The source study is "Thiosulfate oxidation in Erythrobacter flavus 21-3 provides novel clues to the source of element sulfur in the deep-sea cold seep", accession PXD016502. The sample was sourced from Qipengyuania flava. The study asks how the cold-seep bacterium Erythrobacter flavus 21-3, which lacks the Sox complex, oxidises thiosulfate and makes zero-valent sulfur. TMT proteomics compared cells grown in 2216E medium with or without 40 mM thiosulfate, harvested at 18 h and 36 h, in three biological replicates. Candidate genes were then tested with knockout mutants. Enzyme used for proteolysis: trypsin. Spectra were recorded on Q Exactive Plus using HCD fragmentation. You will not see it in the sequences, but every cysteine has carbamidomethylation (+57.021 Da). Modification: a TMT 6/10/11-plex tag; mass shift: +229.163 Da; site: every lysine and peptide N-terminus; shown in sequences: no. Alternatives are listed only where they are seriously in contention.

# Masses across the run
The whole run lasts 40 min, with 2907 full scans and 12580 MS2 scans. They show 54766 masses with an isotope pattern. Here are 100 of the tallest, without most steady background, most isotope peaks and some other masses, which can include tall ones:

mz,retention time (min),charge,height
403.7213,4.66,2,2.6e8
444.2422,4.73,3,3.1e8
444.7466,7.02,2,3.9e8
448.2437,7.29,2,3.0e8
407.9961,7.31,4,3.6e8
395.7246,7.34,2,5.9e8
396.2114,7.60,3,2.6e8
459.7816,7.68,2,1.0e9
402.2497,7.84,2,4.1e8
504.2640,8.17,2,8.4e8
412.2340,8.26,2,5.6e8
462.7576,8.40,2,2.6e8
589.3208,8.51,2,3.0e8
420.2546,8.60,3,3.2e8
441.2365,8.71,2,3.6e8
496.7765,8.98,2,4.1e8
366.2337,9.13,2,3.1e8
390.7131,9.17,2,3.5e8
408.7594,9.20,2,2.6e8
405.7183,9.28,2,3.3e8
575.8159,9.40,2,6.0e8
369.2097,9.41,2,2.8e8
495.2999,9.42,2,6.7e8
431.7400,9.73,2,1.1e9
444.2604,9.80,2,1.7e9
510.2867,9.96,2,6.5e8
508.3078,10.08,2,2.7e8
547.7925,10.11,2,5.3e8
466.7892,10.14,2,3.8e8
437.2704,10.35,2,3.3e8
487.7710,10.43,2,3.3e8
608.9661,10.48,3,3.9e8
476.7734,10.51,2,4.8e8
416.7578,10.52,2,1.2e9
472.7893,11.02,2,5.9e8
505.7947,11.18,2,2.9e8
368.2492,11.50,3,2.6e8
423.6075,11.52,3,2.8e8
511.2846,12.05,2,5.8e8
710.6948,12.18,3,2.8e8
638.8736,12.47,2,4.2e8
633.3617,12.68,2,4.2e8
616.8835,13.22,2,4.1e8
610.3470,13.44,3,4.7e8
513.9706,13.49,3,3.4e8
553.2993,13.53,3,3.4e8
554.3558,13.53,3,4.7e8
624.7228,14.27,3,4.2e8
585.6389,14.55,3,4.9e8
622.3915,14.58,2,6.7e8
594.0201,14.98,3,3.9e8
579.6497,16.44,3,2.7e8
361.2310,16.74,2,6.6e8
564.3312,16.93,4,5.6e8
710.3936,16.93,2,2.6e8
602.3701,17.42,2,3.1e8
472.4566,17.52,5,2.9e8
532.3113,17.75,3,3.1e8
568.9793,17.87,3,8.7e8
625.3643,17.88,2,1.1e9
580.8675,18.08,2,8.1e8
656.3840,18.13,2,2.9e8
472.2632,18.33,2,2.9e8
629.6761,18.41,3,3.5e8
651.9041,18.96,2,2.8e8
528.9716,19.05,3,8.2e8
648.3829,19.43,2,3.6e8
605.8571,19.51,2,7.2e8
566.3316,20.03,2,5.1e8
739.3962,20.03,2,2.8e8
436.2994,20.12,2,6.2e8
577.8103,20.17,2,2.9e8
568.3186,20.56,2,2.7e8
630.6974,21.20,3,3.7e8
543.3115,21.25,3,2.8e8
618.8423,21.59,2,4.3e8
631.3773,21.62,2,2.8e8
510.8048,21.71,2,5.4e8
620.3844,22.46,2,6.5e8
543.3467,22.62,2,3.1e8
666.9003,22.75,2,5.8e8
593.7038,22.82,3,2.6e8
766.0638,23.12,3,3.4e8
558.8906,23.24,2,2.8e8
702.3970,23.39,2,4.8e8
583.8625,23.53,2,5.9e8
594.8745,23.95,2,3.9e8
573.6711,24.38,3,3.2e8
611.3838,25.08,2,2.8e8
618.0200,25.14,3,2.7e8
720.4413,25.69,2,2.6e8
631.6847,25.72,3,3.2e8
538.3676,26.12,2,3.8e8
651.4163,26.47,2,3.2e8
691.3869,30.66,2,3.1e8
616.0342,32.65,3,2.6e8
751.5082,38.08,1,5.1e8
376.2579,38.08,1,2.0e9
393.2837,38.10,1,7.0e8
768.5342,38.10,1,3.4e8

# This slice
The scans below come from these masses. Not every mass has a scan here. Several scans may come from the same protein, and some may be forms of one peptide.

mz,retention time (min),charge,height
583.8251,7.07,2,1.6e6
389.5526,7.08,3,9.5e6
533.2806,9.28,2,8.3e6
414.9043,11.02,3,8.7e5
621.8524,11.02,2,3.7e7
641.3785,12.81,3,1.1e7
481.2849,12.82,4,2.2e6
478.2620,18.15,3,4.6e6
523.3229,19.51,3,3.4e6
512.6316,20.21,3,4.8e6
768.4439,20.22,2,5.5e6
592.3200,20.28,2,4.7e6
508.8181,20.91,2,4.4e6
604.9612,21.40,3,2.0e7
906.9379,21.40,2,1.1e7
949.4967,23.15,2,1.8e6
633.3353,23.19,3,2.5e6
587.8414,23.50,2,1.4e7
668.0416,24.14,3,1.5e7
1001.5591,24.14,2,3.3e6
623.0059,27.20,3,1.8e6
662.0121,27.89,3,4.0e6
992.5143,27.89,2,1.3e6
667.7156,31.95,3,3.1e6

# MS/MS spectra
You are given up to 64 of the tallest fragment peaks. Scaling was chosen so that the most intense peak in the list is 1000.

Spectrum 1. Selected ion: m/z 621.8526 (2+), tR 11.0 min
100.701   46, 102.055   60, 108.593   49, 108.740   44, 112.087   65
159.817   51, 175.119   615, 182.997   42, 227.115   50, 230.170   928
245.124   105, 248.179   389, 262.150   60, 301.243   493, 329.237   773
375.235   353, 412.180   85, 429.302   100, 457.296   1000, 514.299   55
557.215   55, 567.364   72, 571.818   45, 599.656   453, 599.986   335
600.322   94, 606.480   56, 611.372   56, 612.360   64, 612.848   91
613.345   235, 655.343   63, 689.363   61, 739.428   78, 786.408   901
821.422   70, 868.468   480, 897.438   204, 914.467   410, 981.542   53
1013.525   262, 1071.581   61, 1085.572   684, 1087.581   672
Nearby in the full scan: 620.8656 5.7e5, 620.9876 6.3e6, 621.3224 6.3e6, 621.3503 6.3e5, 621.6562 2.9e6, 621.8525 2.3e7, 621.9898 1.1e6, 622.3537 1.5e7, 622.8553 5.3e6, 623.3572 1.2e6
Sequence: VQPGAGEISR, 0.99
From: Pilus assembly protein CpaE (D0Y83_06895, A0A5P6NAP8, Qipengyuania flava)
Fragment ions:
100.701   46 ?, 102.055   60 imm. E, 108.593   49 ?, 108.740   44 ?, 112.087   65 imm. R-NH3
159.817   51 ?, 175.119   615 y1, 182.997   42 ?, 227.115   50 ?, 230.170   928 intact tag
245.124   105 y2-NH3, 248.179   389 ?, 262.150   60 y2, 301.243   493 a1, 329.237   773 b1
375.235   353 y3, 412.180   85 int(PGAGE), 429.302   100 a2, 457.296   1000 b2, 514.299   55 ?
557.215   55 ?, 567.364   72 ?, 571.818   45 ?, 599.656   453 ?, 599.986   335 ?
600.322   94 ?, 606.480   56 ?, 611.372   56 b4, 612.360   64 ?, 612.848   91 precursor-H2O++
613.345   235 precursor-NH3++, 655.343   63 ?, 689.363   61 y7, 739.428   78 b6, 786.408   901 y8
821.422   70 ?, 868.468   480 b7, 897.438   204 y9-NH3, 914.467   410 y9, 981.542   53 ?
1013.525   262 ?, 1071.581   61 ?, 1085.572   684 ?, 1087.581   672 ?

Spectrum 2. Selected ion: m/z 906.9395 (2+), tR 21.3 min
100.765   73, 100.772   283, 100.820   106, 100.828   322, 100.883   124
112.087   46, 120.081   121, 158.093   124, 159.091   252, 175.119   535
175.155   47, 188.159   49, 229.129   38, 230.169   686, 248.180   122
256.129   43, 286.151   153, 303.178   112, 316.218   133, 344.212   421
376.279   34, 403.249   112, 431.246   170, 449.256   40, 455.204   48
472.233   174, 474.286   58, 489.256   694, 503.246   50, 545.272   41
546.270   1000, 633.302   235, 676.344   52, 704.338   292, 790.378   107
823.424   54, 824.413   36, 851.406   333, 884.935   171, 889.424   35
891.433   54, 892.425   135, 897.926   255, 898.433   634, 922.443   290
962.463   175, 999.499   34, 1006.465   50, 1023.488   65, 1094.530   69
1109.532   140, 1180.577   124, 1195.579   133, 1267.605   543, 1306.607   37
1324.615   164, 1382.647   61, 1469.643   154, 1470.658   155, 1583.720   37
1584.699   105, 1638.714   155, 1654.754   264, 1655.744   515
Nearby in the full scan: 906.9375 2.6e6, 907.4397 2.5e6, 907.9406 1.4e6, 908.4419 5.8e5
Sequence: NSDSAFATATEWGAR, 0.99
From: 5'-nucleotidase SurE (surE, A0A3T1CGI9, Qipengyuania flava)
Fragment ions:
100.765   73 ?, 100.772   283 ?, 100.820   106 ?, 100.828   322 ?, 100.883   124 ?
112.087   46 imm. R-NH3, 120.081   121 imm. F, 158.093   124 y1-NH3, 159.091   252 imm. W, 175.119   535 y1
175.155   47 ?, 188.159   49 ?, 229.129   38 y2-NH3, 230.169   686 intact tag, 248.180   122 ?
256.129   43 ?, 286.151   153 y3-NH3, 303.178   112 y3, 316.218   133 a1, 344.212   421 b1
376.279   34 ?, 403.249   112 a2, 431.246   170 b2, 449.256   40 ?, 455.204   48 ?
472.233   174 y4-NH3, 474.286   58 ?, 489.256   694 y4, 503.246   50 ?, 545.272   41 ?
546.270   1000 b3, 633.302   235 b4, 676.344   52 a5, 704.338   292 b5, 790.378   107 y7
823.424   54 ?, 824.413   36 ?, 851.406   333 b6, 884.935   171 ?, 889.424   35 ?
891.433   54 y8, 892.425   135 ?, 897.926   255 precursor-H2O++, 898.433   634 precursor-NH3++, 922.443   290 b7
962.463   175 y9, 999.499   34 ?, 1006.465   50 b8-NH3, 1023.488   65 b8, 1094.530   69 b9
1109.532   140 y10, 1180.577   124 y11, 1195.579   133 b10, 1267.605   543 y12, 1306.607   37 b11-H2O
1324.615   164 b11, 1382.647   61 y13, 1469.643   154 y14, 1470.658   155 y14 iso1, 1583.720   37 ?
1584.699   105 ?, 1638.714   155 ?, 1654.754   264 ?, 1655.744   515 ?

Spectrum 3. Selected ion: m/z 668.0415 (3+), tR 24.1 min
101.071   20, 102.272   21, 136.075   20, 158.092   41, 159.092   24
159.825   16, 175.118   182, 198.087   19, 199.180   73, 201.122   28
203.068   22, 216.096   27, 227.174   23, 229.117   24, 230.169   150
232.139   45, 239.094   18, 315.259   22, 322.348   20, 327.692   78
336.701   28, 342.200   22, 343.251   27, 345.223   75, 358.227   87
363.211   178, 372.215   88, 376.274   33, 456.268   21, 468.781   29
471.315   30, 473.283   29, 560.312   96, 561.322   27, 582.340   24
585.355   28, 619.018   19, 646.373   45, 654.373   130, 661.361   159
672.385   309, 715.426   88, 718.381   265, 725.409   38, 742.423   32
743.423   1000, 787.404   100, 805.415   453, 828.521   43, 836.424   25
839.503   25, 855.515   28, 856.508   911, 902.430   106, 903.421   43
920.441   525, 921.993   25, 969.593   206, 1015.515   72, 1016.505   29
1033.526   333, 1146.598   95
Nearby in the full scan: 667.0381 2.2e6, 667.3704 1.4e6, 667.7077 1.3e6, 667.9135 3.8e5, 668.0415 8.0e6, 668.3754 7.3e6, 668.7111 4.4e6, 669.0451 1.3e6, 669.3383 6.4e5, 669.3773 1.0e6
Sequence: QLGGSALILDSGTSQLGR, 0.99
From: Ornithine carbamoyltransferase (argF, A0A5P6N867, Qipengyuania flava)
Fragment ions:
101.071   20 imm. Q, 102.272   21 ?, 136.075   20 ?, 158.092   41 y1-NH3, 159.092   24 ?
159.825   16 ?, 175.118   182 y1, 198.087   19 int(SQ-H2O), 199.180   73 int(LI-CO), 201.122   28 int(LD-CO)
203.068   22 int(DS), 216.096   27 int(SQ), 227.174   23 int(LI), 229.117   24 int(LD), 230.169   150 intact tag
232.139   45 y2, 239.094   18 ?, 315.259   22 ?, 322.348   20 ?, 327.692   78 ?
336.701   28 ?, 342.200   22 int(ILD), 343.251   27 ?, 345.223   75 y3, 358.227   87 b1
363.211   178 ?, 372.215   88 ?, 376.274   33 ?, 456.268   21 ?, 468.781   29 ?
471.315   30 b2, 473.283   29 y4, 560.312   96 y5, 561.322   27 ?, 582.340   24 ?
585.355   28 b4, 619.018   19 ?, 646.373   45 ?, 654.373   130 b5-H2O, 661.361   159 y6
672.385   309 b5, 715.426   88 a6, 718.381   265 y7, 725.409   38 b6-H2O, 742.423   32 ?
743.423   1000 b6, 787.404   100 y8-H2O, 805.415   453 y8, 828.521   43 ?, 836.424   25 ?
839.503   25 ?, 855.515   28 ?, 856.508   911 b7, 902.430   106 y9-H2O, 903.421   43 y9-NH3
920.441   525 y9, 921.993   25 ?, 969.593   206 b8, 1015.515   72 y10-H2O, 1016.505   29 y10-NH3
1033.526   333 y10, 1146.598   95 y11

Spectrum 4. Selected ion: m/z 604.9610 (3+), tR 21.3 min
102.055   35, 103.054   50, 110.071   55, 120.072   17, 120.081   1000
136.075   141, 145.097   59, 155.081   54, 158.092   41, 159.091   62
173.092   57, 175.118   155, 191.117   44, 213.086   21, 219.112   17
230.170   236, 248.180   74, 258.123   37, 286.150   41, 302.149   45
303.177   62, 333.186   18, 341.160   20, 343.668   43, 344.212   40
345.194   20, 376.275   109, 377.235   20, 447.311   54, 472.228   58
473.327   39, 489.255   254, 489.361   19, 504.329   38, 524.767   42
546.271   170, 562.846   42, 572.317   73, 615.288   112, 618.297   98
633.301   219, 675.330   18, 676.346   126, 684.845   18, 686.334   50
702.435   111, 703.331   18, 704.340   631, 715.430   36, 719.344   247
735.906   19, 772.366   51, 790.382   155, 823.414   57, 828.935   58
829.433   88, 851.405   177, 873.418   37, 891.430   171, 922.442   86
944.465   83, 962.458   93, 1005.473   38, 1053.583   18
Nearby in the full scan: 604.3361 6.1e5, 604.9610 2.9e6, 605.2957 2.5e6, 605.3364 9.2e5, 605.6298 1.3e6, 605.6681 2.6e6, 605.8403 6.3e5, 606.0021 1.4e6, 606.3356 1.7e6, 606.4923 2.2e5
The same neutral mass as scan 2, in a different charge state and at about the same time. The peaks in common include scan 2's b6, b7, y1, y3, y4, y7, y8 and y9.
Sequence: NSDSAFATATEWGAR, 0.99
From: 5'-nucleotidase SurE (surE, A0A3T1CGI9, Qipengyuania flava)
Fragment ions:
102.055   35 imm. E, 103.054   50 ?, 110.071   55 ?, 120.072   17 ?, 120.081   1000 imm. F
136.075   141 ?, 145.097   59 int(AT-CO), 155.081   54 int(AT-H2O), 158.092   41 y1-NH3, 159.091   62 imm. W
173.092   57 int(AT), 175.118   155 y1, 191.117   44 int(AF-CO), 213.086   21 ?, 219.112   17 int(AF)
230.170   236 intact tag, 248.180   74 ?, 258.123   37 ?, 286.150   41 y3-NH3, 302.149   45 ?
303.177   62 y3, 333.186   18 ?, 341.160   20 ?, 343.668   43 ?, 344.212   40 b1
345.194   20 ?, 376.275   109 ?, 377.235   20 ?, 447.311   54 ?, 472.228   58 y4-NH3
473.327   39 ?, 489.255   254 y4, 489.361   19 ?, 504.329   38 ?, 524.767   42 ?
546.271   170 b3, 562.846   42 ?, 572.317   73 ?, 615.288   112 b4-H2O, 618.297   98 y5
633.301   219 b4, 675.330   18 ?, 676.346   126 a5, 684.845   18 ?, 686.334   50 b5-H2O
702.435   111 ?, 703.331   18 ?, 704.340   631 b5, 715.430   36 ?, 719.344   247 y6
735.906   19 ?, 772.366   51 y7-H2O, 790.382   155 y7, 823.414   57 a6, 828.935   58 ?
829.433   88 ?, 851.405   177 b6, 873.418   37 y8-H2O, 891.430   171 y8, 922.442   86 b7
944.465   83 ?, 962.458   93 y9, 1005.473   38 b8-H2O, 1053.583   18 ?

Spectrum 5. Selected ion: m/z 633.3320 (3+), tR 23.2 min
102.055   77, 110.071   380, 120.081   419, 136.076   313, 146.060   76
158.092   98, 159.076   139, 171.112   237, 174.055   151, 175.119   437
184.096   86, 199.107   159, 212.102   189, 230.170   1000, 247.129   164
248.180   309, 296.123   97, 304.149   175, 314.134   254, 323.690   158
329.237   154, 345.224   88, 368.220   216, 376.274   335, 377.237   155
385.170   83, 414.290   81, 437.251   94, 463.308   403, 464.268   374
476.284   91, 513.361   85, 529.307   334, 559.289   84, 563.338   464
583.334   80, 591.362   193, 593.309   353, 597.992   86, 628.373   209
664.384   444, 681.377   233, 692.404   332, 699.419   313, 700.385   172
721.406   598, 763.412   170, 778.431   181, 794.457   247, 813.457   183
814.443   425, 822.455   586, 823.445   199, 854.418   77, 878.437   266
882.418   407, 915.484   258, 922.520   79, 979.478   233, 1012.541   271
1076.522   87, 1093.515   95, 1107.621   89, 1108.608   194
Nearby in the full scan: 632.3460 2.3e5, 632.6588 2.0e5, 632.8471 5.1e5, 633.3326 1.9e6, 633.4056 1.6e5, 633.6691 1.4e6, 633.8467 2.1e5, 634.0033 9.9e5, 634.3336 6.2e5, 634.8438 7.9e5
Sequence: FSVTGTPTDAVTM(ox)GLR, 0.99
From: 5'-nucleotidase SurE (surE, A0A3T1CGI9, Qipengyuania flava)
Fragment ions:
102.055   77 ?, 110.071   380 ?, 120.081   419 imm. F, 136.076   313 ?, 146.060   76 ?
158.092   98 y1-NH3, 159.076   139 ?, 171.112   237 ?, 174.055   151 ?, 175.119   437 y1
184.096   86 ?, 199.107   159 ?, 212.102   189 ?, 230.170   1000 intact tag, 247.129   164 ?
248.180   309 ?, 296.123   97 int(PTD-H2O), 304.149   175 ?, 314.134   254 int(PTD), 323.690   158 ?
329.237   154 ?, 345.224   88 y3, 368.220   216 ?, 376.274   335 ?, 377.237   155 b1
385.170   83 int(PTDA), 414.290   81 ?, 437.251   94 ?, 463.308   403 ?, 464.268   374 b2
476.284   91 ?, 513.361   85 ?, 529.307   334 y5-CH4SO, 559.289   84 ?, 563.338   464 b3
583.334   80 ?, 591.362   193 ?, 593.309   353 y5, 597.992   86 ?, 628.373   209 y6-CH4SO
664.384   444 b4, 681.377   233 ?, 692.404   332 ?, 699.419   313 ?, 700.385   172 ?
721.406   598 b5, 763.412   170 y7, 778.431   181 ?, 794.457   247 a6, 813.457   183 ?
814.443   425 y8-CH4SO, 822.455   586 b6, 823.445   199 ?, 854.418   77 ?, 878.437   266 y8
882.418   407 ?, 915.484   258 y9-CH4SO, 922.520   79 ?, 979.478   233 y9, 1012.541   271 y10-CH4SO
1076.522   87 ?, 1093.515   95 ?, 1107.621   89 ?, 1108.608   194 ?

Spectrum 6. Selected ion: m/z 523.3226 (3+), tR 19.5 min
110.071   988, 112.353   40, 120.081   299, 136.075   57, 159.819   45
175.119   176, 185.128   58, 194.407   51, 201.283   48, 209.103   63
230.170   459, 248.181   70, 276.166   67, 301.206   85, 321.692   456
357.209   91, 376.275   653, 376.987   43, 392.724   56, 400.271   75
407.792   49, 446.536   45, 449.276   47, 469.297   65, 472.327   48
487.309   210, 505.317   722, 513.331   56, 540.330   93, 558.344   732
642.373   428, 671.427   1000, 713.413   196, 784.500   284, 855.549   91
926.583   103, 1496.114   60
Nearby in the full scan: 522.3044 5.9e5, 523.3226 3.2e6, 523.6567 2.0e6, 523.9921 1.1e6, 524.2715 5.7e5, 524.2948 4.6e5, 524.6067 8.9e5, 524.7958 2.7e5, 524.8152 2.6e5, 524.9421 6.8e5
Sequence: AVSALLAAHEK, 0.99
From: Cysteine desulfurase (D0Y83_01785, A0A5P6N820, Qipengyuania flava)
Fragment ions:
110.071   988 imm. H, 112.353   40 ?, 120.081   299 ?, 136.075   57 ?, 159.819   45 ?
175.119   176 ?, 185.128   58 int(AL), 194.407   51 ?, 201.283   48 ?, 209.103   63 int(AH)
230.170   459 intact tag, 248.181   70 ?, 276.166   67 ?, 301.206   85 b1, 321.692   456 y3++
357.209   91 y4++, 376.275   653 y1, 376.987   43 ?, 392.724   56 y5++, 400.271   75 b2
407.792   49 ?, 446.536   45 ?, 449.276   47 y6++, 469.297   65 b3-H2O, 472.327   48 ?
487.309   210 b3, 505.317   722 y2, 513.331   56 ?, 540.330   93 b4-H2O, 558.344   732 b4
642.373   428 y3, 671.427   1000 b5, 713.413   196 y4, 784.500   284 b6, 855.549   91 b7
926.583   103 b8, 1496.114   60 ?

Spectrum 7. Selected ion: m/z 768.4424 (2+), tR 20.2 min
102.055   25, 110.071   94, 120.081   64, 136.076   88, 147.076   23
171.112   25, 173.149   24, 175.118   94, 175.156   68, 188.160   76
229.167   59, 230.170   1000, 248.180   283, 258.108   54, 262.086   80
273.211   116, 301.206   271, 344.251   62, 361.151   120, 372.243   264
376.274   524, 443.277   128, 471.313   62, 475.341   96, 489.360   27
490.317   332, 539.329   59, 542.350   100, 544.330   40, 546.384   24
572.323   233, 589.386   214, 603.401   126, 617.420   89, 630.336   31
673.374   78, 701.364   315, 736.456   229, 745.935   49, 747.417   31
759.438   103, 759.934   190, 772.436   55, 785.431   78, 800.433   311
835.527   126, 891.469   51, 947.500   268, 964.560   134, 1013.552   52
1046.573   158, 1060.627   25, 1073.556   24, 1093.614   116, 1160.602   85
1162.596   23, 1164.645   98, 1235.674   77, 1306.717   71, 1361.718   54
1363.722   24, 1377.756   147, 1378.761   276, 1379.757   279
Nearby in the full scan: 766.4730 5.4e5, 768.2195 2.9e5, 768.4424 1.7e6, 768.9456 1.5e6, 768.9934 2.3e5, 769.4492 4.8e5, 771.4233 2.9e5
Sequence: AAAEEVFVNK, 0.99
From: Crossover junction endodeoxyribonuclease RuvC (ruvC, A0A222ESQ5, Qipengyuania flava)
Fragment ions:
102.055   25 imm. E, 110.071   94 ?, 120.081   64 imm. F, 136.076   88 ?, 147.076   23 ?
171.112   25 ?, 173.149   24 ?, 175.118   94 ?, 175.156   68 ?, 188.160   76 ?
229.167   59 ?, 230.170   1000 intact tag, 248.180   283 ?, 258.108   54 ?, 262.086   80 ?
273.211   116 a1, 301.206   271 b1, 344.251   62 a2, 361.151   120 ?, 372.243   264 b2
376.274   524 y1, 443.277   128 b3, 471.313   62 ?, 475.341   96 ?, 489.360   27 ?
490.317   332 y2, 539.329   59 ?, 542.350   100 ?, 544.330   40 a4, 546.384   24 ?
572.323   233 b4, 589.386   214 y3, 603.401   126 ?, 617.420   89 ?, 630.336   31 ?
673.374   78 a5, 701.364   315 b5, 736.456   229 y4, 745.935   49 ?, 747.417   31 ?
759.438   103 precursor-H2O++, 759.934   190 precursor-NH3++, 772.436   55 a6, 785.431   78 ?, 800.433   311 b6
835.527   126 y5, 891.469   51 ?, 947.500   268 b7, 964.560   134 y6, 1013.552   52 ?
1046.573   158 b8, 1060.627   25 ?, 1073.556   24 ?, 1093.614   116 y7, 1160.602   85 b9
1162.596   23 ?, 1164.645   98 y8, 1235.674   77 y9, 1306.717   71 ?, 1361.718   54 ?
1363.722   24 ?, 1377.756   147 ?, 1378.761   276 ?, 1379.757   279 ?

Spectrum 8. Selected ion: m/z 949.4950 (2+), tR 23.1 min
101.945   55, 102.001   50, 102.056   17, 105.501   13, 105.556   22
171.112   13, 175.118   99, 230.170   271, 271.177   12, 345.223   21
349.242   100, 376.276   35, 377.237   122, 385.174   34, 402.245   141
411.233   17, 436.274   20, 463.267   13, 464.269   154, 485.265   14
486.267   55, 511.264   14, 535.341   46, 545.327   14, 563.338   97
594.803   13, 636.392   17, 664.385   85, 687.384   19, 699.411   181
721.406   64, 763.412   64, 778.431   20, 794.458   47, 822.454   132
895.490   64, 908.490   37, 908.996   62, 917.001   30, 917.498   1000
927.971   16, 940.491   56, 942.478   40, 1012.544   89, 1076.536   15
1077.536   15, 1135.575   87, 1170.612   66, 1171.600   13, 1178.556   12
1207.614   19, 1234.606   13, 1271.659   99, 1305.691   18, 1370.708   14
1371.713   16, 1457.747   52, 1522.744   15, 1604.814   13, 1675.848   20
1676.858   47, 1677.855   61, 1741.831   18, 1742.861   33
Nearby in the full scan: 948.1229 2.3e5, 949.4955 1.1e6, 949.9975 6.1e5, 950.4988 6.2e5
Same neutral mass as scan 5, at another charge and at about the same time. Shared peaks include scan 5's b2, b3, b4, b5, b6, y1, y3 and y7.
Sequence: FSVTGTPTDAVTM(ox)GLR, 0.99
From: 5'-nucleotidase SurE (surE, A0A3T1CGI9, Qipengyuania flava)
Fragment ions:
101.945   55 ?, 102.001   50 ?, 102.056   17 ?, 105.501   13 ?, 105.556   22 ?
171.112   13 ?, 175.118   99 y1, 230.170   271 intact tag, 271.177   12 y2-NH3, 345.223   21 y3
349.242   100 a1, 376.276   35 ?, 377.237   122 b1, 385.174   34 int(PTDA), 402.245   141 ?
411.233   17 ?, 436.274   20 a2, 463.267   13 ?, 464.269   154 b2, 485.265   14 ?
486.267   55 ?, 511.264   14 ?, 535.341   46 a3, 545.327   14 b3-H2O, 563.338   97 b3
594.803   13 ?, 636.392   17 a4, 664.385   85 b4, 687.384   19 ?, 699.411   181 y7-CH4SO
721.406   64 b5, 763.412   64 y7, 778.431   20 ?, 794.458   47 a6, 822.454   132 b6
895.490   64 ?, 908.490   37 ?, 908.996   62 ?, 917.001   30 ?, 917.498   1000 precursor-CH4SO++
927.971   16 ?, 940.491   56 precursor-H2O++, 942.478   40 ?, 1012.544   89 y10-CH4SO, 1076.536   15 y10
1077.536   15 y10 iso1, 1135.575   87 b9, 1170.612   66 y12-CH4SO, 1171.600   13 ?, 1178.556   12 ?
1207.614   19 ?, 1234.606   13 y12, 1271.659   99 y13-CH4SO, 1305.691   18 b11, 1370.708   14 ?
1371.713   16 ?, 1457.747   52 y15-CH4SO, 1522.744   15 ?, 1604.814   13 ?, 1675.848   20 ?
1676.858   47 ?, 1677.855   61 ?, 1741.831   18 ?, 1742.861   33 ?

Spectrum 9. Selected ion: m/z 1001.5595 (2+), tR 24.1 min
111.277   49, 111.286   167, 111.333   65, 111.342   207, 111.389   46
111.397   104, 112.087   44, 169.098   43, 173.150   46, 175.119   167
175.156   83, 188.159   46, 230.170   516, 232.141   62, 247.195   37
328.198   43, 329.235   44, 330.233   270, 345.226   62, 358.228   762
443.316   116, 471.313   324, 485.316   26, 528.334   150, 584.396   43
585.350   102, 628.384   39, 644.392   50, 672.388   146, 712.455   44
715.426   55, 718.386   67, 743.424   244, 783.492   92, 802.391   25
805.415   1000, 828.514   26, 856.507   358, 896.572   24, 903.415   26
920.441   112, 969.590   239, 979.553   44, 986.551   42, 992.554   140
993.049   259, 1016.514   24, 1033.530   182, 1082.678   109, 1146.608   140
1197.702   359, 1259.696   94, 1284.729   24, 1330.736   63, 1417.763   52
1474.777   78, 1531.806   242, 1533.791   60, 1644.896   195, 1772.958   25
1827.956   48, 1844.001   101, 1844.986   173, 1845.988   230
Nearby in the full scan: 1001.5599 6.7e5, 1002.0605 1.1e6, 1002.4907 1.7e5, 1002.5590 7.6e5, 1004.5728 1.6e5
Same neutral mass as scan 3, at another charge and at about the same time. Recurring here: scan 3's y1, y2, y3, y7, y8, y9, y10 and y11.
Sequence: QLGGSALILDSGTSQLGR, 0.99
From: Ornithine carbamoyltransferase (argF, A0A5P6N867, Qipengyuania flava)
Fragment ions:
111.277   49 ?, 111.286   167 ?, 111.333   65 ?, 111.342   207 ?, 111.389   46 ?
111.397   104 ?, 112.087   44 imm. R-NH3, 169.098   43 ?, 173.150   46 ?, 175.119   167 y1
175.156   83 ?, 188.159   46 ?, 230.170   516 intact tag, 232.141   62 y2, 247.195   37 ?
328.198   43 y3-NH3, 329.235   44 ?, 330.233   270 a1, 345.226   62 y3, 358.228   762 b1
443.316   116 a2, 471.313   324 b2, 485.316   26 ?, 528.334   150 b3, 584.396   43 ?
585.350   102 b4, 628.384   39 ?, 644.392   50 a5, 672.388   146 b5, 712.455   44 ?
715.426   55 a6, 718.386   67 y7, 743.424   244 b6, 783.492   92 ?, 802.391   25 ?
805.415   1000 y8, 828.514   26 a7, 856.507   358 b7, 896.572   24 ?, 903.415   26 y9-NH3
920.441   112 y9, 969.590   239 b8, 979.553   44 ?, 986.551   42 ?, 992.554   140 precursor-H2O++
993.049   259 precursor-NH3++, 1016.514   24 ?, 1033.530   182 y10, 1082.678   109 b9, 1146.608   140 y11
1197.702   359 b10, 1259.696   94 y12, 1284.729   24 b11, 1330.736   63 y13, 1417.763   52 y14
1474.777   78 y15, 1531.806   242 y16, 1533.791   60 ?, 1644.896   195 y17, 1772.958   25 ?
1827.956   48 ?, 1844.001   101 ?, 1844.986   173 ?, 1845.988   230 ?

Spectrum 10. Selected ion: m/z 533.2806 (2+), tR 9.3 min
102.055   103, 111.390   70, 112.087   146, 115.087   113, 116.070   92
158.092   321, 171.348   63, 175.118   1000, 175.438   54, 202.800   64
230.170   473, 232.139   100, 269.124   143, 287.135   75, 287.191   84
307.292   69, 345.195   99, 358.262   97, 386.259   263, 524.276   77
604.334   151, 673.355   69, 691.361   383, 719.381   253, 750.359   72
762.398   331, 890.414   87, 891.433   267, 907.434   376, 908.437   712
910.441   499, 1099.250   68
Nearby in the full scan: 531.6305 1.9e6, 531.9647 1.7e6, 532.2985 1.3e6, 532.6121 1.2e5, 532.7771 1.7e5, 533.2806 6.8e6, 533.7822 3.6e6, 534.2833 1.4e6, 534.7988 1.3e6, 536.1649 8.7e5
Sequence: GVMSSAER, 0.90
From: Cysteine desulfurase (D0Y83_01785, A0A5P6N820, Qipengyuania flava)
Fragment ions:
102.055   103 imm. E, 111.390   70 ?, 112.087   146 imm. R-NH3, 115.087   113 ?, 116.070   92 ?
158.092   321 y1-NH3, 171.348   63 ?, 175.118   1000 y1, 175.438   54 ?, 202.800   64 ?
230.170   473 intact tag, 232.139   100 ?, 269.124   143 ?, 287.135   75 y2-NH3, 287.191   84 b1
307.292   69 ?, 345.195   99 ?, 358.262   97 a2, 386.259   263 b2, 524.276   77 precursor-H2O++
604.334   151 b4, 673.355   69 b5-H2O, 691.361   383 b5, 719.381   253 ?, 750.359   72 ?
762.398   331 b6, 890.414   87 ?, 891.433   267 b7, 907.434   376 ?, 908.437   712 ?
910.441   499 ?, 1099.250   68 ?

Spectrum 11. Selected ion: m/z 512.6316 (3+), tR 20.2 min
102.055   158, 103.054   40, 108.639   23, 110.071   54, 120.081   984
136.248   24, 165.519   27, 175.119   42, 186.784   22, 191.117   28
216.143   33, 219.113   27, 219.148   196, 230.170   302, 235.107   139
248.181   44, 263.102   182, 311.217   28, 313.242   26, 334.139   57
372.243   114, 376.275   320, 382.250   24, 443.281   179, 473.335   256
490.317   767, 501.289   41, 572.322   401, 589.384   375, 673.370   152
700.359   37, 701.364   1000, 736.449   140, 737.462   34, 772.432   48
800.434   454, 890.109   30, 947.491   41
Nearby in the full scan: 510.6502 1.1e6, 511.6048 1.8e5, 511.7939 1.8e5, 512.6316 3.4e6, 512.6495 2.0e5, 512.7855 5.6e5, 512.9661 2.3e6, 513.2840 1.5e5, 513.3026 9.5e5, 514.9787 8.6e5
Same neutral mass as scan 7, in a different charge state and at about the same time. Recurring here: scan 7's b4, b5, b6, b7, y1, y2, y3 and y4.
Sequence: AAAEEVFVNK, 0.99
From: Crossover junction endodeoxyribonuclease RuvC (ruvC, A0A222ESQ5, Qipengyuania flava)
Fragment ions:
102.055   158 imm. E, 103.054   40 ?, 108.639   23 ?, 110.071   54 ?, 120.081   984 imm. F
136.248   24 ?, 165.519   27 ?, 175.119   42 ?, 186.784   22 ?, 191.117   28 ?
216.143   33 ?, 219.113   27 ?, 219.148   196 ?, 230.170   302 intact tag, 235.107   139 ?
248.181   44 ?, 263.102   182 ?, 311.217   28 ?, 313.242   26 ?, 334.139   57 ?
372.243   114 b2, 376.275   320 y1, 382.250   24 ?, 443.281   179 b3, 473.335   256 ?
490.317   767 y2, 501.289   41 ?, 572.322   401 b4, 589.384   375 y3, 673.370   152 a5
700.359   37 ?, 701.364   1000 b5, 736.449   140 y4, 737.462   34 ?, 772.432   48 ?
800.434   454 b6, 890.109   30 ?, 947.491   41 b7

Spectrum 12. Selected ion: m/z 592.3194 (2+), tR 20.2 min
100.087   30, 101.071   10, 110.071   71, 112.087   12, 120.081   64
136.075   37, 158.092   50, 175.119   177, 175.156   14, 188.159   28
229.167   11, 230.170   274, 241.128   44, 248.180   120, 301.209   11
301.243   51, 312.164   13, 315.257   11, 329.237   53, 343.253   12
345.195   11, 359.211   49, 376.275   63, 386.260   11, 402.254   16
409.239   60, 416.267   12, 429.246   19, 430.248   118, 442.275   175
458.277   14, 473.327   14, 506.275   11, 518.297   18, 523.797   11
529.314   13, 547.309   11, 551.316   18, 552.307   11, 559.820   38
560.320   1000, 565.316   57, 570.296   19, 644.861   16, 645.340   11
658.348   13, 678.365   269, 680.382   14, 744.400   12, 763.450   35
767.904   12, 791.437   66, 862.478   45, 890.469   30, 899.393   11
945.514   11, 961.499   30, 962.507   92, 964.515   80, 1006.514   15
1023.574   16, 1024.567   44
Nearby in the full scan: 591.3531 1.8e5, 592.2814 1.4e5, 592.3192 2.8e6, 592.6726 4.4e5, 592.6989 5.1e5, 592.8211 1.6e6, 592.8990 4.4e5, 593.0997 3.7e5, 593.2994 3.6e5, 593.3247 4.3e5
Sequence: VSFDIAM(ox)R, 0.99
From: Ornithine carbamoyltransferase (argF, A0A5P6N867, Qipengyuania flava)
Fragment ions:
100.087   30 ?, 101.071   10 ?, 110.071   71 ?, 112.087   12 imm. R-NH3, 120.081   64 imm. F
136.075   37 ?, 158.092   50 y1-NH3, 175.119   177 y1, 175.156   14 ?, 188.159   28 ?
229.167   11 ?, 230.170   274 intact tag, 241.128   44 ?, 248.180   120 ?, 301.209   11 ?
301.243   51 a1, 312.164   13 ?, 315.257   11 ?, 329.237   53 b1, 343.253   12 ?
345.195   11 ?, 359.211   49 ?, 376.275   63 ?, 386.260   11 ?, 402.254   16 ?
409.239   60 ?, 416.267   12 b2, 429.246   19 ?, 430.248   118 ?, 442.275   175 y4-CH4SO
458.277   14 ?, 473.327   14 ?, 506.275   11 y4, 518.297   18 ?, 523.797   11 ?
529.314   13 ?, 547.309   11 ?, 551.316   18 ?, 552.307   11 ?, 559.820   38 ?
560.320   1000 precursor-CH4SO++, 565.316   57 ?, 570.296   19 ?, 644.861   16 ?, 645.340   11 ?
658.348   13 ?, 678.365   269 b4, 680.382   14 ?, 744.400   12 ?, 763.450   35 a5
767.904   12 ?, 791.437   66 b5, 862.478   45 b6, 890.469   30 ?, 899.393   11 ?
945.514   11 b7-CH4SO, 961.499   30 ?, 962.507   92 ?, 964.515   80 ?, 1006.514   15 ?
1023.574   16 ?, 1024.567   44 ?

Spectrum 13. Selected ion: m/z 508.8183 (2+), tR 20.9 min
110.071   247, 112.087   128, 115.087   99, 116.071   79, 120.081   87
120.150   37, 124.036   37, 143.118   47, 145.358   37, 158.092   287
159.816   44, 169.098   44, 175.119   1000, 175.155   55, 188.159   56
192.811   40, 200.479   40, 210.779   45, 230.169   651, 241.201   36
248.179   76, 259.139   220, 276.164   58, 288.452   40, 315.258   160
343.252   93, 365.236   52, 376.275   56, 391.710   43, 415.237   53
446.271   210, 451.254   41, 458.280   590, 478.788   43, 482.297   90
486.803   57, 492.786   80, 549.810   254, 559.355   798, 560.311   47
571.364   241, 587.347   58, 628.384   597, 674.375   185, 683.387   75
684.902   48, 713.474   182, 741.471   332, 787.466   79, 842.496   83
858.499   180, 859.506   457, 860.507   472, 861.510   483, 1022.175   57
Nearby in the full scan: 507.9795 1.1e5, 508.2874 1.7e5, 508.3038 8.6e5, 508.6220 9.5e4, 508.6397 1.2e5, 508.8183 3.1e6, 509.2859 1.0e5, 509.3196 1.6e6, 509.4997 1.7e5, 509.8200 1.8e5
Sequence: IDLGLTR, 0.99
From: Tetratricopeptide repeat protein (D0Y83_01555, A0A5P6N841, Qipengyuania flava)
Fragment ions:
110.071   247 ?, 112.087   128 imm. R-NH3, 115.087   99 ?, 116.071   79 ?, 120.081   87 ?
120.150   37 ?, 124.036   37 ?, 143.118   47 ?, 145.358   37 ?, 158.092   287 y1-NH3
159.816   44 ?, 169.098   44 ?, 175.119   1000 y1, 175.155   55 ?, 188.159   56 ?
192.811   40 ?, 200.479   40 ?, 210.779   45 ?, 230.169   651 intact tag, 241.201   36 ?
248.179   76 ?, 259.139   220 y2-NH3, 276.164   58 y2, 288.452   40 ?, 315.258   160 a1
343.252   93 b1, 365.236   52 ?, 376.275   56 ?, 391.710   43 ?, 415.237   53 ?
446.271   210 y4, 451.254   41 ?, 458.280   590 b2, 478.788   43 ?, 482.297   90 ?
486.803   57 ?, 492.786   80 ?, 549.810   254 ?, 559.355   798 y5, 560.311   47 ?
571.364   241 b3, 587.347   58 ?, 628.384   597 b4, 674.375   185 y6, 683.387   75 ?
684.902   48 ?, 713.474   182 a5, 741.471   332 b5, 787.466   79 ?, 842.496   83 ?
858.499   180 ?, 859.506   457 ?, 860.507   472 ?, 861.510   483 ?, 1022.175   57 ?

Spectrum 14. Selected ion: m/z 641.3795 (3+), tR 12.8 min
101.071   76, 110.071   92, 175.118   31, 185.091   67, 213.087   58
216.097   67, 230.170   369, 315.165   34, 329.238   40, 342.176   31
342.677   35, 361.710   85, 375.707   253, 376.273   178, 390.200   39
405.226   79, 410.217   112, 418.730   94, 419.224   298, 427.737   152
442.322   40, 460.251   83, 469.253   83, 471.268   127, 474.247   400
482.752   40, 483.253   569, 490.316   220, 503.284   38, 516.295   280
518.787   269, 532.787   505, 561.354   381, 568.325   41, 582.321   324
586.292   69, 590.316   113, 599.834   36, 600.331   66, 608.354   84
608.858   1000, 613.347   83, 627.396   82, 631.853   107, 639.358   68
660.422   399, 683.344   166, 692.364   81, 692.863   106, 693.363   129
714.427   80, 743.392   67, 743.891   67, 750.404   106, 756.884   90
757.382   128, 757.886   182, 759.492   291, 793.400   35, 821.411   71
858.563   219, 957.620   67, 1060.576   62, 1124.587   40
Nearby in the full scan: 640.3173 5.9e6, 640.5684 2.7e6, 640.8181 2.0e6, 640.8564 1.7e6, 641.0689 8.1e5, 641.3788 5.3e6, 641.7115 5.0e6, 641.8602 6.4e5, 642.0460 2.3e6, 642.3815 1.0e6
Sequence: TNAPHSQVVVVANK, 0.99
From: Pilus assembly protein CpaE (D0Y83_06895, A0A5P6NAP8, Qipengyuania flava)
Fragment ions:
101.071   76 imm. Q, 110.071   92 imm. H, 175.118   31 ?, 185.091   67 ?, 213.087   58 ?
216.097   67 int(SQ), 230.170   369 intact tag, 315.165   34 int(SQV), 329.238   40 ?, 342.176   31 ?
342.677   35 ?, 361.710   85 ?, 375.707   253 b5++, 376.273   178 y1, 390.200   39 ?
405.226   79 ?, 410.217   112 b6-H2O++, 418.730   94 ?, 419.224   298 b6++, 427.737   152 ?
442.322   40 ?, 460.251   83 ?, 469.253   83 ?, 471.268   127 ?, 474.247   400 b7-H2O++
482.752   40 ?, 483.253   569 b7++, 490.316   220 y2, 503.284   38 ?, 516.295   280 b3
518.787   269 ?, 532.787   505 b8++, 561.354   381 y3, 568.325   41 ?, 582.321   324 b9++
586.292   69 ?, 590.316   113 ?, 599.834   36 ?, 600.331   66 ?, 608.354   84 ?
608.858   1000 ?, 613.347   83 b4, 627.396   82 ?, 631.853   107 b10++, 639.358   68 ?
660.422   399 y4, 683.344   166 ?, 692.364   81 ?, 692.863   106 ?, 693.363   129 ?
714.427   80 ?, 743.392   67 ?, 743.891   67 ?, 750.404   106 b5, 756.884   90 ?
757.382   128 ?, 757.886   182 ?, 759.492   291 y5, 793.400   35 ?, 821.411   71 ?
858.563   219 y6, 957.620   67 y7, 1060.576   62 ?, 1124.587   40 ?

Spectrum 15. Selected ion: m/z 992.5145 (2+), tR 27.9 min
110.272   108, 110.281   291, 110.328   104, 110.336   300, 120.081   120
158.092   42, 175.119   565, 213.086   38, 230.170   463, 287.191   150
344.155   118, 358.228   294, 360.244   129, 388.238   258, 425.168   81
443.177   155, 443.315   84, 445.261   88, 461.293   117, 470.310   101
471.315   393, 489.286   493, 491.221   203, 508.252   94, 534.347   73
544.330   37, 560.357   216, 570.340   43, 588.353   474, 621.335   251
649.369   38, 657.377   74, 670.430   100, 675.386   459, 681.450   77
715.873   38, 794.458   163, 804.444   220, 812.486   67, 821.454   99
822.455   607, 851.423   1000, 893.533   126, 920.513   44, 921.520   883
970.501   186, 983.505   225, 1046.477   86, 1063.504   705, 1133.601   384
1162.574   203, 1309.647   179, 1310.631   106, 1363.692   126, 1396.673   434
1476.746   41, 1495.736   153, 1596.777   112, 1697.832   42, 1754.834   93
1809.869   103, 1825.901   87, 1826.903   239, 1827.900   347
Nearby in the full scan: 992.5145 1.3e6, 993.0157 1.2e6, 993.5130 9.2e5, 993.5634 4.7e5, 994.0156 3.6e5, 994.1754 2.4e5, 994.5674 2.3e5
Sequence: GTTVSFVPDTEIFGER, 0.99
From: DNA topoisomerase 4 subunit B (parE, A0A222EUF1, Qipengyuania flava)
Fragment ions:
110.272   108 ?, 110.281   291 ?, 110.328   104 ?, 110.336   300 ?, 120.081   120 imm. F
158.092   42 y1-NH3, 175.119   565 y1, 213.086   38 int(PD), 230.170   463 intact tag, 287.191   150 b1
344.155   118 y3-NH3, 358.228   294 ?, 360.244   129 a2, 388.238   258 b2, 425.168   81 ?
443.177   155 int(PDTE), 443.315   84 ?, 445.261   88 ?, 461.293   117 a3, 470.310   101 ?
471.315   393 ?, 489.286   493 b3, 491.221   203 y4-NH3, 508.252   94 y4, 534.347   73 ?
544.330   37 ?, 560.357   216 a4, 570.340   43 b4-H2O, 588.353   474 b4, 621.335   251 y5
649.369   38 ?, 657.377   74 b5-H2O, 670.430   100 ?, 675.386   459 b5, 681.450   77 ?
715.873   38 ?, 794.458   163 a6, 804.444   220 b6-H2O, 812.486   67 ?, 821.454   99 ?
822.455   607 b6, 851.423   1000 y7, 893.533   126 a7, 920.513   44 ?, 921.520   883 b7
970.501   186 ?, 983.505   225 precursor-H2O++, 1046.477   86 y9-NH3, 1063.504   705 y9, 1133.601   384 b9
1162.574   203 y10, 1309.647   179 y11, 1310.631   106 ?, 1363.692   126 b11, 1396.673   434 y12
1476.746   41 ?, 1495.736   153 y13, 1596.777   112 y14, 1697.832   42 y15, 1754.834   93 ?
1809.869   103 ?, 1825.901   87 ?, 1826.903   239 ?, 1827.900   347 ?

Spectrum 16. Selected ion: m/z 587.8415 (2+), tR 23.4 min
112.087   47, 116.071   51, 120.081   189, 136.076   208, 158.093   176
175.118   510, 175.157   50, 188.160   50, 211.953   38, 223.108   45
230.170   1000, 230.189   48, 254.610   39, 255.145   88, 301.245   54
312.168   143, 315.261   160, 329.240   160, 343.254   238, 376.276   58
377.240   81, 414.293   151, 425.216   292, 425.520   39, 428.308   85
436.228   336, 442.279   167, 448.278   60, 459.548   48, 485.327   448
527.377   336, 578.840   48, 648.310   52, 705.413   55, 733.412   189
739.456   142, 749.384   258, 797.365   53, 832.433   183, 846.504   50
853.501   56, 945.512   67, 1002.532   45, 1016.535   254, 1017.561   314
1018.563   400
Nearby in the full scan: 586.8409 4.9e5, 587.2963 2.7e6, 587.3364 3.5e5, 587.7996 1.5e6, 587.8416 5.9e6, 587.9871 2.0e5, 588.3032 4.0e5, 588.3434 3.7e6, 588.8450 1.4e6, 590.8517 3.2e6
Sequence: LALPDNFR, 0.99
From: DEAD/DEAH box helicase (EKJ_21660, A0A3T1CK05, Qipengyuania flava)
Fragment ions:
112.087   47 imm. R-NH3, 116.071   51 ?, 120.081   189 imm. F, 136.076   208 ?, 158.093   176 y1-NH3
175.118   510 y1, 175.157   50 ?, 188.160   50 ?, 211.953   38 ?, 223.108   45 ?
230.170   1000 intact tag, 230.189   48 ?, 254.610   39 ?, 255.145   88 ?, 301.245   54 ?
312.168   143 ?, 315.261   160 a1, 329.240   160 ?, 343.254   238 b1, 376.276   58 ?
377.240   81 ?, 414.293   151 b2, 425.216   292 ?, 425.520   39 ?, 428.308   85 ?
436.228   336 y3, 442.279   167 ?, 448.278   60 ?, 459.548   48 ?, 485.327   448 ?
527.377   336 b3, 578.840   48 precursor-H2O++, 648.310   52 y5, 705.413   55 ?, 733.412   189 ?
739.456   142 b5, 749.384   258 ?, 797.365   53 ?, 832.433   183 y7, 846.504   50 ?
853.501   56 b6, 945.512   67 ?, 1002.532   45 ?, 1016.535   254 ?, 1017.561   314 ?
1018.563   400 ?

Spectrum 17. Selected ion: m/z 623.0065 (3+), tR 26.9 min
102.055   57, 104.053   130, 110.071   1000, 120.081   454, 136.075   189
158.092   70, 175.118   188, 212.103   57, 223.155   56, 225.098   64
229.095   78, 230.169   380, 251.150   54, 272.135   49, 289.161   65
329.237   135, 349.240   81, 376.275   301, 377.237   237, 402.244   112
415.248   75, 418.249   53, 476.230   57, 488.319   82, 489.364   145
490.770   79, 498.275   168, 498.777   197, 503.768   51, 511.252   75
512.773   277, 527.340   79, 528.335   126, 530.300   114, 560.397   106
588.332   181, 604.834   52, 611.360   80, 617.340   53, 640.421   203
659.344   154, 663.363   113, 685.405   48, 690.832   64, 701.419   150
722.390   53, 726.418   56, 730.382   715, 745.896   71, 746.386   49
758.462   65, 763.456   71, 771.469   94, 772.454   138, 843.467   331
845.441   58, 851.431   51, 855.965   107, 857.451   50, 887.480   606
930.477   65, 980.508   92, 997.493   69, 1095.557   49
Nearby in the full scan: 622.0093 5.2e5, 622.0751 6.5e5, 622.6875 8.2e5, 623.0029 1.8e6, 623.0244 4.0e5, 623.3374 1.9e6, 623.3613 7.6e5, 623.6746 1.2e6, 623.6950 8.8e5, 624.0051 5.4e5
Sequence: FPGGLADHLAEQLGGR, 0.99
From: DNA topoisomerase 4 subunit B (parE, A0A222EUF1, Qipengyuania flava)
Fragment ions:
102.055   57 imm. E, 104.053   130 ?, 110.071   1000 imm. H, 120.081   454 imm. F, 136.075   189 ?
158.092   70 y1-NH3, 175.118   188 y1, 212.103   57 int(PGG), 223.155   56 int(HL-CO), 225.098   64 ?
229.095   78 ?, 230.169   380 intact tag, 251.150   54 int(HL), 272.135   49 y3-NH3, 289.161   65 y3
329.237   135 ?, 349.240   81 a1, 376.275   301 ?, 377.237   237 b1, 402.244   112 y4
415.248   75 ?, 418.249   53 ?, 476.230   57 ?, 488.319   82 ?, 489.364   145 ?
490.770   79 y9++, 498.275   168 ?, 498.777   197 ?, 503.768   51 b8-H2O++, 511.252   75 int(PGGLAD)
512.773   277 b8++, 527.340   79 ?, 528.335   126 ?, 530.300   114 y5, 560.397   106 ?
588.332   181 b4, 604.834   52 b10++, 611.360   80 ?, 617.340   53 ?, 640.421   203 ?
659.344   154 y6, 663.363   113 ?, 685.405   48 ?, 690.832   64 ?, 701.419   150 b5
722.390   53 ?, 726.418   56 ?, 730.382   715 y7, 745.896   71 ?, 746.386   49 ?
758.462   65 ?, 763.456   71 ?, 771.469   94 ?, 772.454   138 b6, 843.467   331 y8
845.441   58 ?, 851.431   51 ?, 855.965   107 ?, 857.451   50 ?, 887.480   606 b7
930.477   65 ?, 980.508   92 ?, 997.493   69 ?, 1095.557   49 y10

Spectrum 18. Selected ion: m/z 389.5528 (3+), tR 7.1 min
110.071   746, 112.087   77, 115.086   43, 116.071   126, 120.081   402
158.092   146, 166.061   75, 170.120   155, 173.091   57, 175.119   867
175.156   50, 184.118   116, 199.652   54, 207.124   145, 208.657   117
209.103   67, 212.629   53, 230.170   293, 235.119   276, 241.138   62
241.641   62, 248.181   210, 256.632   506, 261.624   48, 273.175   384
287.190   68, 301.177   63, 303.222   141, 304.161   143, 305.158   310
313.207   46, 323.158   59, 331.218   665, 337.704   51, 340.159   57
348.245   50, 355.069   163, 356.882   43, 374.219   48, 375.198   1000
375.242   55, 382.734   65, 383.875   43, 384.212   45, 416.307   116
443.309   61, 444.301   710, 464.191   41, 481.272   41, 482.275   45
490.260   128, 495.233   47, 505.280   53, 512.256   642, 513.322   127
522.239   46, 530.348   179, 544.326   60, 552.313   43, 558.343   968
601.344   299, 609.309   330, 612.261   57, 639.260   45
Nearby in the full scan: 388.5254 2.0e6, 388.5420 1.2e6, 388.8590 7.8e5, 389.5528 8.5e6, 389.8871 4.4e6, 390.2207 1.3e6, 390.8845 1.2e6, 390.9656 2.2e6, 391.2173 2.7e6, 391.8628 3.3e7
Sequence: TINPHAER, 0.99
From: Cysteine desulfurase (D0Y83_01785, A0A5P6N820, Qipengyuania flava)
Fragment ions:
110.071   746 imm. H, 112.087   77 imm. R-NH3, 115.086   43 ?, 116.071   126 ?, 120.081   402 ?
158.092   146 y1-NH3, 166.061   75 ?, 170.120   155 ?, 173.091   57 ?, 175.119   867 y1
175.156   50 ?, 184.118   116 ?, 199.652   54 ?, 207.124   145 int(PH-CO), 208.657   117 ?
209.103   67 int(HA), 212.629   53 ?, 230.170   293 intact tag, 235.119   276 int(PH), 241.138   62 ?
241.641   62 ?, 248.181   210 ?, 256.632   506 y4++, 261.624   48 ?, 273.175   384 ?
287.190   68 ?, 301.177   63 ?, 303.222   141 a1, 304.161   143 y2, 305.158   310 y5++
313.207   46 ?, 323.158   59 ?, 331.218   665 b1, 337.704   51 ?, 340.159   57 ?
348.245   50 ?, 355.069   163 ?, 356.882   43 ?, 374.219   48 ?, 375.198   1000 y3
375.242   55 ?, 382.734   65 ?, 383.875   43 precursor-NH3+++, 384.212   45 precursor-NH3+++ iso1, 416.307   116 a2
443.309   61 ?, 444.301   710 b2, 464.191   41 ?, 481.272   41 ?, 482.275   45 ?
490.260   128 ?, 495.233   47 y4-NH3, 505.280   53 ?, 512.256   642 y4, 513.322   127 ?
522.239   46 ?, 530.348   179 a3, 544.326   60 ?, 552.313   43 ?, 558.343   968 b3
601.344   299 ?, 609.309   330 y5, 612.261   57 ?, 639.260   45 ?

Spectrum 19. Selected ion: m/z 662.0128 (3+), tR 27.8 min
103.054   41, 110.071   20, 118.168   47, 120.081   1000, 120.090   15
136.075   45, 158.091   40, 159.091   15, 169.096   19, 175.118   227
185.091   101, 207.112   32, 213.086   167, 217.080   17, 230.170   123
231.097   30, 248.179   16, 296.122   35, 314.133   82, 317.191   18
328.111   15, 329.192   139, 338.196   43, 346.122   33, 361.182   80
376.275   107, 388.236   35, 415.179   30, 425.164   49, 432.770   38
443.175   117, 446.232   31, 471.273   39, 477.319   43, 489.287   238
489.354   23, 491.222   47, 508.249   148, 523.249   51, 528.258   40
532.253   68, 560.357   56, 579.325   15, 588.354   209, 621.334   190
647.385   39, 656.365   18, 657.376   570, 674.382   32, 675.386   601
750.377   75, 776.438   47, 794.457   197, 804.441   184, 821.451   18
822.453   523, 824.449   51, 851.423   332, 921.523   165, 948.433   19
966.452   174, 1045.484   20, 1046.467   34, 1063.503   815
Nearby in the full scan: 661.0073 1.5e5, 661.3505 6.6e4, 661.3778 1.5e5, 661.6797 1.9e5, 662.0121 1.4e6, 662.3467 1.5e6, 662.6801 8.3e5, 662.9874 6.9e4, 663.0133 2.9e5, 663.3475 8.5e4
The same neutral mass as scan 15, at another charge and at about the same time. The peaks in common include scan 15's b5, b6, b7, y1, y4, y5, y7 and y9.
Sequence: GTTVSFVPDTEIFGER, 0.99
From: DNA topoisomerase 4 subunit B (parE, A0A222EUF1, Qipengyuania flava)
Fragment ions:
103.054   41 ?, 110.071   20 ?, 118.168   47 ?, 120.081   1000 imm. F, 120.090   15 ?
136.075   45 ?, 158.091   40 y1-NH3, 159.091   15 ?, 169.096   19 ?, 175.118   227 y1
185.091   101 int(PD-CO), 207.112   32 ?, 213.086   167 int(PD), 217.080   17 int(DT), 230.170   123 intact tag
231.097   30 int(TE), 248.179   16 ?, 296.122   35 int(PDT-H2O), 314.133   82 int(PDT), 317.191   18 ?
328.111   15 int(DTE-H2O), 329.192   139 ?, 338.196   43 ?, 346.122   33 int(DTE), 361.182   80 y3
376.275   107 ?, 388.236   35 b2, 415.179   30 ?, 425.164   49 ?, 432.770   38 ?
443.175   117 int(PDTE), 446.232   31 ?, 471.273   39 b3-H2O, 477.319   43 ?, 489.287   238 b3
489.354   23 ?, 491.222   47 y4-NH3, 508.249   148 y4, 523.249   51 y9-H2O++, 528.258   40 ?
532.253   68 y9++, 560.357   56 a4, 579.325   15 ?, 588.354   209 b4, 621.334   190 y5
647.385   39 ?, 656.365   18 ?, 657.376   570 b5-H2O, 674.382   32 ?, 675.386   601 b5
750.377   75 y6, 776.438   47 ?, 794.457   197 a6, 804.441   184 b6-H2O, 821.451   18 ?
822.453   523 b6, 824.449   51 ?, 851.423   332 y7, 921.523   165 b7, 948.433   19 y8-H2O
966.452   174 y8, 1045.484   20 y9-H2O, 1046.467   34 y9-NH3, 1063.503   815 y9

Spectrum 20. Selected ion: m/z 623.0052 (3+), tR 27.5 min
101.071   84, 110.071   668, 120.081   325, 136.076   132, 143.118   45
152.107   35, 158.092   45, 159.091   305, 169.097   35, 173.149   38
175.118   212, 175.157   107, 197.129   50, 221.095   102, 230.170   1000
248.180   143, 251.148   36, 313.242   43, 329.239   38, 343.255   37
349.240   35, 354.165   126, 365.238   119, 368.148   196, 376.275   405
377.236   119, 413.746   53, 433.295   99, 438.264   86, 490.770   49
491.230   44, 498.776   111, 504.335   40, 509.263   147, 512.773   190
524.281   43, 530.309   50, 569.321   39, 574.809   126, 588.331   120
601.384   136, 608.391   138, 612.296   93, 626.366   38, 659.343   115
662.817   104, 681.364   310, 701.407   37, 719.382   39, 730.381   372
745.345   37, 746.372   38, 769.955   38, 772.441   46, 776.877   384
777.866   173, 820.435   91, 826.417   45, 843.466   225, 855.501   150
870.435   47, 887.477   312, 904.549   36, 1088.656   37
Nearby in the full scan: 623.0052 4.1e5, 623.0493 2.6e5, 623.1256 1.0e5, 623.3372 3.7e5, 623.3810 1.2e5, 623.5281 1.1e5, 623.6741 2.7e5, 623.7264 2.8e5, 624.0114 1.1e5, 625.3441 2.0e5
Same precursor as scan 17. The peaks in common include that scan's b5, b7, b8++, y1, y6, y7, y8 and y9++.
Sequence: FPGGLADHLAEQLGGR, 0.99
From: DNA topoisomerase 4 subunit B (parE, A0A222EUF1, Qipengyuania flava)
Fragment ions:
101.071   84 imm. Q, 110.071   668 imm. H, 120.081   325 imm. F, 136.076   132 ?, 143.118   45 ?
152.107   35 ?, 158.092   45 y1-NH3, 159.091   305 ?, 169.097   35 ?, 173.149   38 ?
175.118   212 y1, 175.157   107 ?, 197.129   50 ?, 221.095   102 ?, 230.170   1000 intact tag
248.180   143 ?, 251.148   36 ?, 313.242   43 ?, 329.239   38 ?, 343.255   37 ?
349.240   35 a1, 354.165   126 ?, 365.238   119 ?, 368.148   196 ?, 376.275   405 ?
377.236   119 b1, 413.746   53 ?, 433.295   99 ?, 438.264   86 ?, 490.770   49 y9++
491.230   44 ?, 498.776   111 ?, 504.335   40 ?, 509.263   147 ?, 512.773   190 b8++
524.281   43 ?, 530.309   50 ?, 569.321   39 b9++, 574.809   126 ?, 588.331   120 b4
601.384   136 ?, 608.391   138 ?, 612.296   93 ?, 626.366   38 ?, 659.343   115 y6
662.817   104 ?, 681.364   310 ?, 701.407   37 b5, 719.382   39 ?, 730.381   372 y7
745.345   37 ?, 746.372   38 ?, 769.955   38 ?, 772.441   46 ?, 776.877   384 ?
777.866   173 ?, 820.435   91 ?, 826.417   45 ?, 843.466   225 y8, 855.501   150 ?
870.435   47 ?, 887.477   312 b7, 904.549   36 ?, 1088.656   37 ?

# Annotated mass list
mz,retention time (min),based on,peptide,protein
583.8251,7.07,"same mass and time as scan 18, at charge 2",TINPHAER,Cysteine desulfurase (A0A5P6N820)
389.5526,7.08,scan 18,TINPHAER,Cysteine desulfurase (A0A5P6N820)
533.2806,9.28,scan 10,GVMSSAER,Cysteine desulfurase (A0A5P6N820)
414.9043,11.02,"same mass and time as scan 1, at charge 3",VQPGAGEISR,Pilus assembly protein CpaE (A0A5P6NAP8)
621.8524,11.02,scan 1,VQPGAGEISR,Pilus assembly protein CpaE (A0A5P6NAP8)
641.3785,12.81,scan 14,TNAPHSQVVVVANK,Pilus assembly protein CpaE (A0A5P6NAP8)
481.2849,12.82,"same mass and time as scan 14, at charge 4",TNAPHSQVVVVANK,Pilus assembly protein CpaE (A0A5P6NAP8)
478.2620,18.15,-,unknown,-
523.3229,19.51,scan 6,AVSALLAAHEK,Cysteine desulfurase (A0A5P6N820)
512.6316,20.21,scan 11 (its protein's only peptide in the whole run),AAAEEVFVNK,ruvC (rests on one peptide)
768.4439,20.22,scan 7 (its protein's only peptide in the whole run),AAAEEVFVNK,ruvC (rests on one peptide)
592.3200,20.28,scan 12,VSFDIAM(ox)R,argF
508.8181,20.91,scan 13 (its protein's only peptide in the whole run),IDLGLTR,Tetratricopeptide repeat protein (A0A5P6N841) (rests on one peptide)
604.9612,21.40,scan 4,NSDSAFATATEWGAR,surE
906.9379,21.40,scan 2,NSDSAFATATEWGAR,surE
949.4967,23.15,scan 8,FSVTGTPTDAVTM(ox)GLR,surE
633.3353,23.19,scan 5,FSVTGTPTDAVTM(ox)GLR,surE
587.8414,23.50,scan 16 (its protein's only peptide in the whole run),LALPDNFR,DEAD/DEAH box helicase (A0A3T1CK05) (rests on one peptide)
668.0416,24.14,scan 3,QLGGSALILDSGTSQLGR,argF
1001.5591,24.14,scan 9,QLGGSALILDSGTSQLGR,argF
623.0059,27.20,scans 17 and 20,FPGGLADHLAEQLGGR,parE
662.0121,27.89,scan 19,GTTVSFVPDTEIFGER,parE
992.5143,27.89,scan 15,GTTVSFVPDTEIFGER,parE
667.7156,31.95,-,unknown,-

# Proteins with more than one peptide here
- Scans 1 and 14: 2 peptides of Pilus assembly protein CpaE (D0Y83_06895, A0A5P6NAP8, Qipengyuania flava). These scans cover residues 311-334 of its 427 residues.
- Scans 2, 4, 5 and 8: 2 peptides of 5'-nucleotidase SurE (surE, A0A3T1CGI9, Qipengyuania flava). These scans cover residues 62-77 and 133-147 of its 254 residues.
- Scans 3, 9 and 12: 2 peptides of Ornithine carbamoyltransferase (argF, A0A5P6N867, Qipengyuania flava). These scans cover residues 62-87 of its 308 residues.
- Scans 6, 10 and 18: 3 peptides of Cysteine desulfurase (D0Y83_01785, A0A5P6N820, Qipengyuania flava). These scans cover residues 84-91, 288-295 and 369-379 of its 385 residues.
- Scans 15, 17, 19 and 20: 2 peptides of DNA topoisomerase 4 subunit B (parE, A0A222EUF1, Qipengyuania flava). These scans cover residues 176-191 and 235-250 of its 658 residues.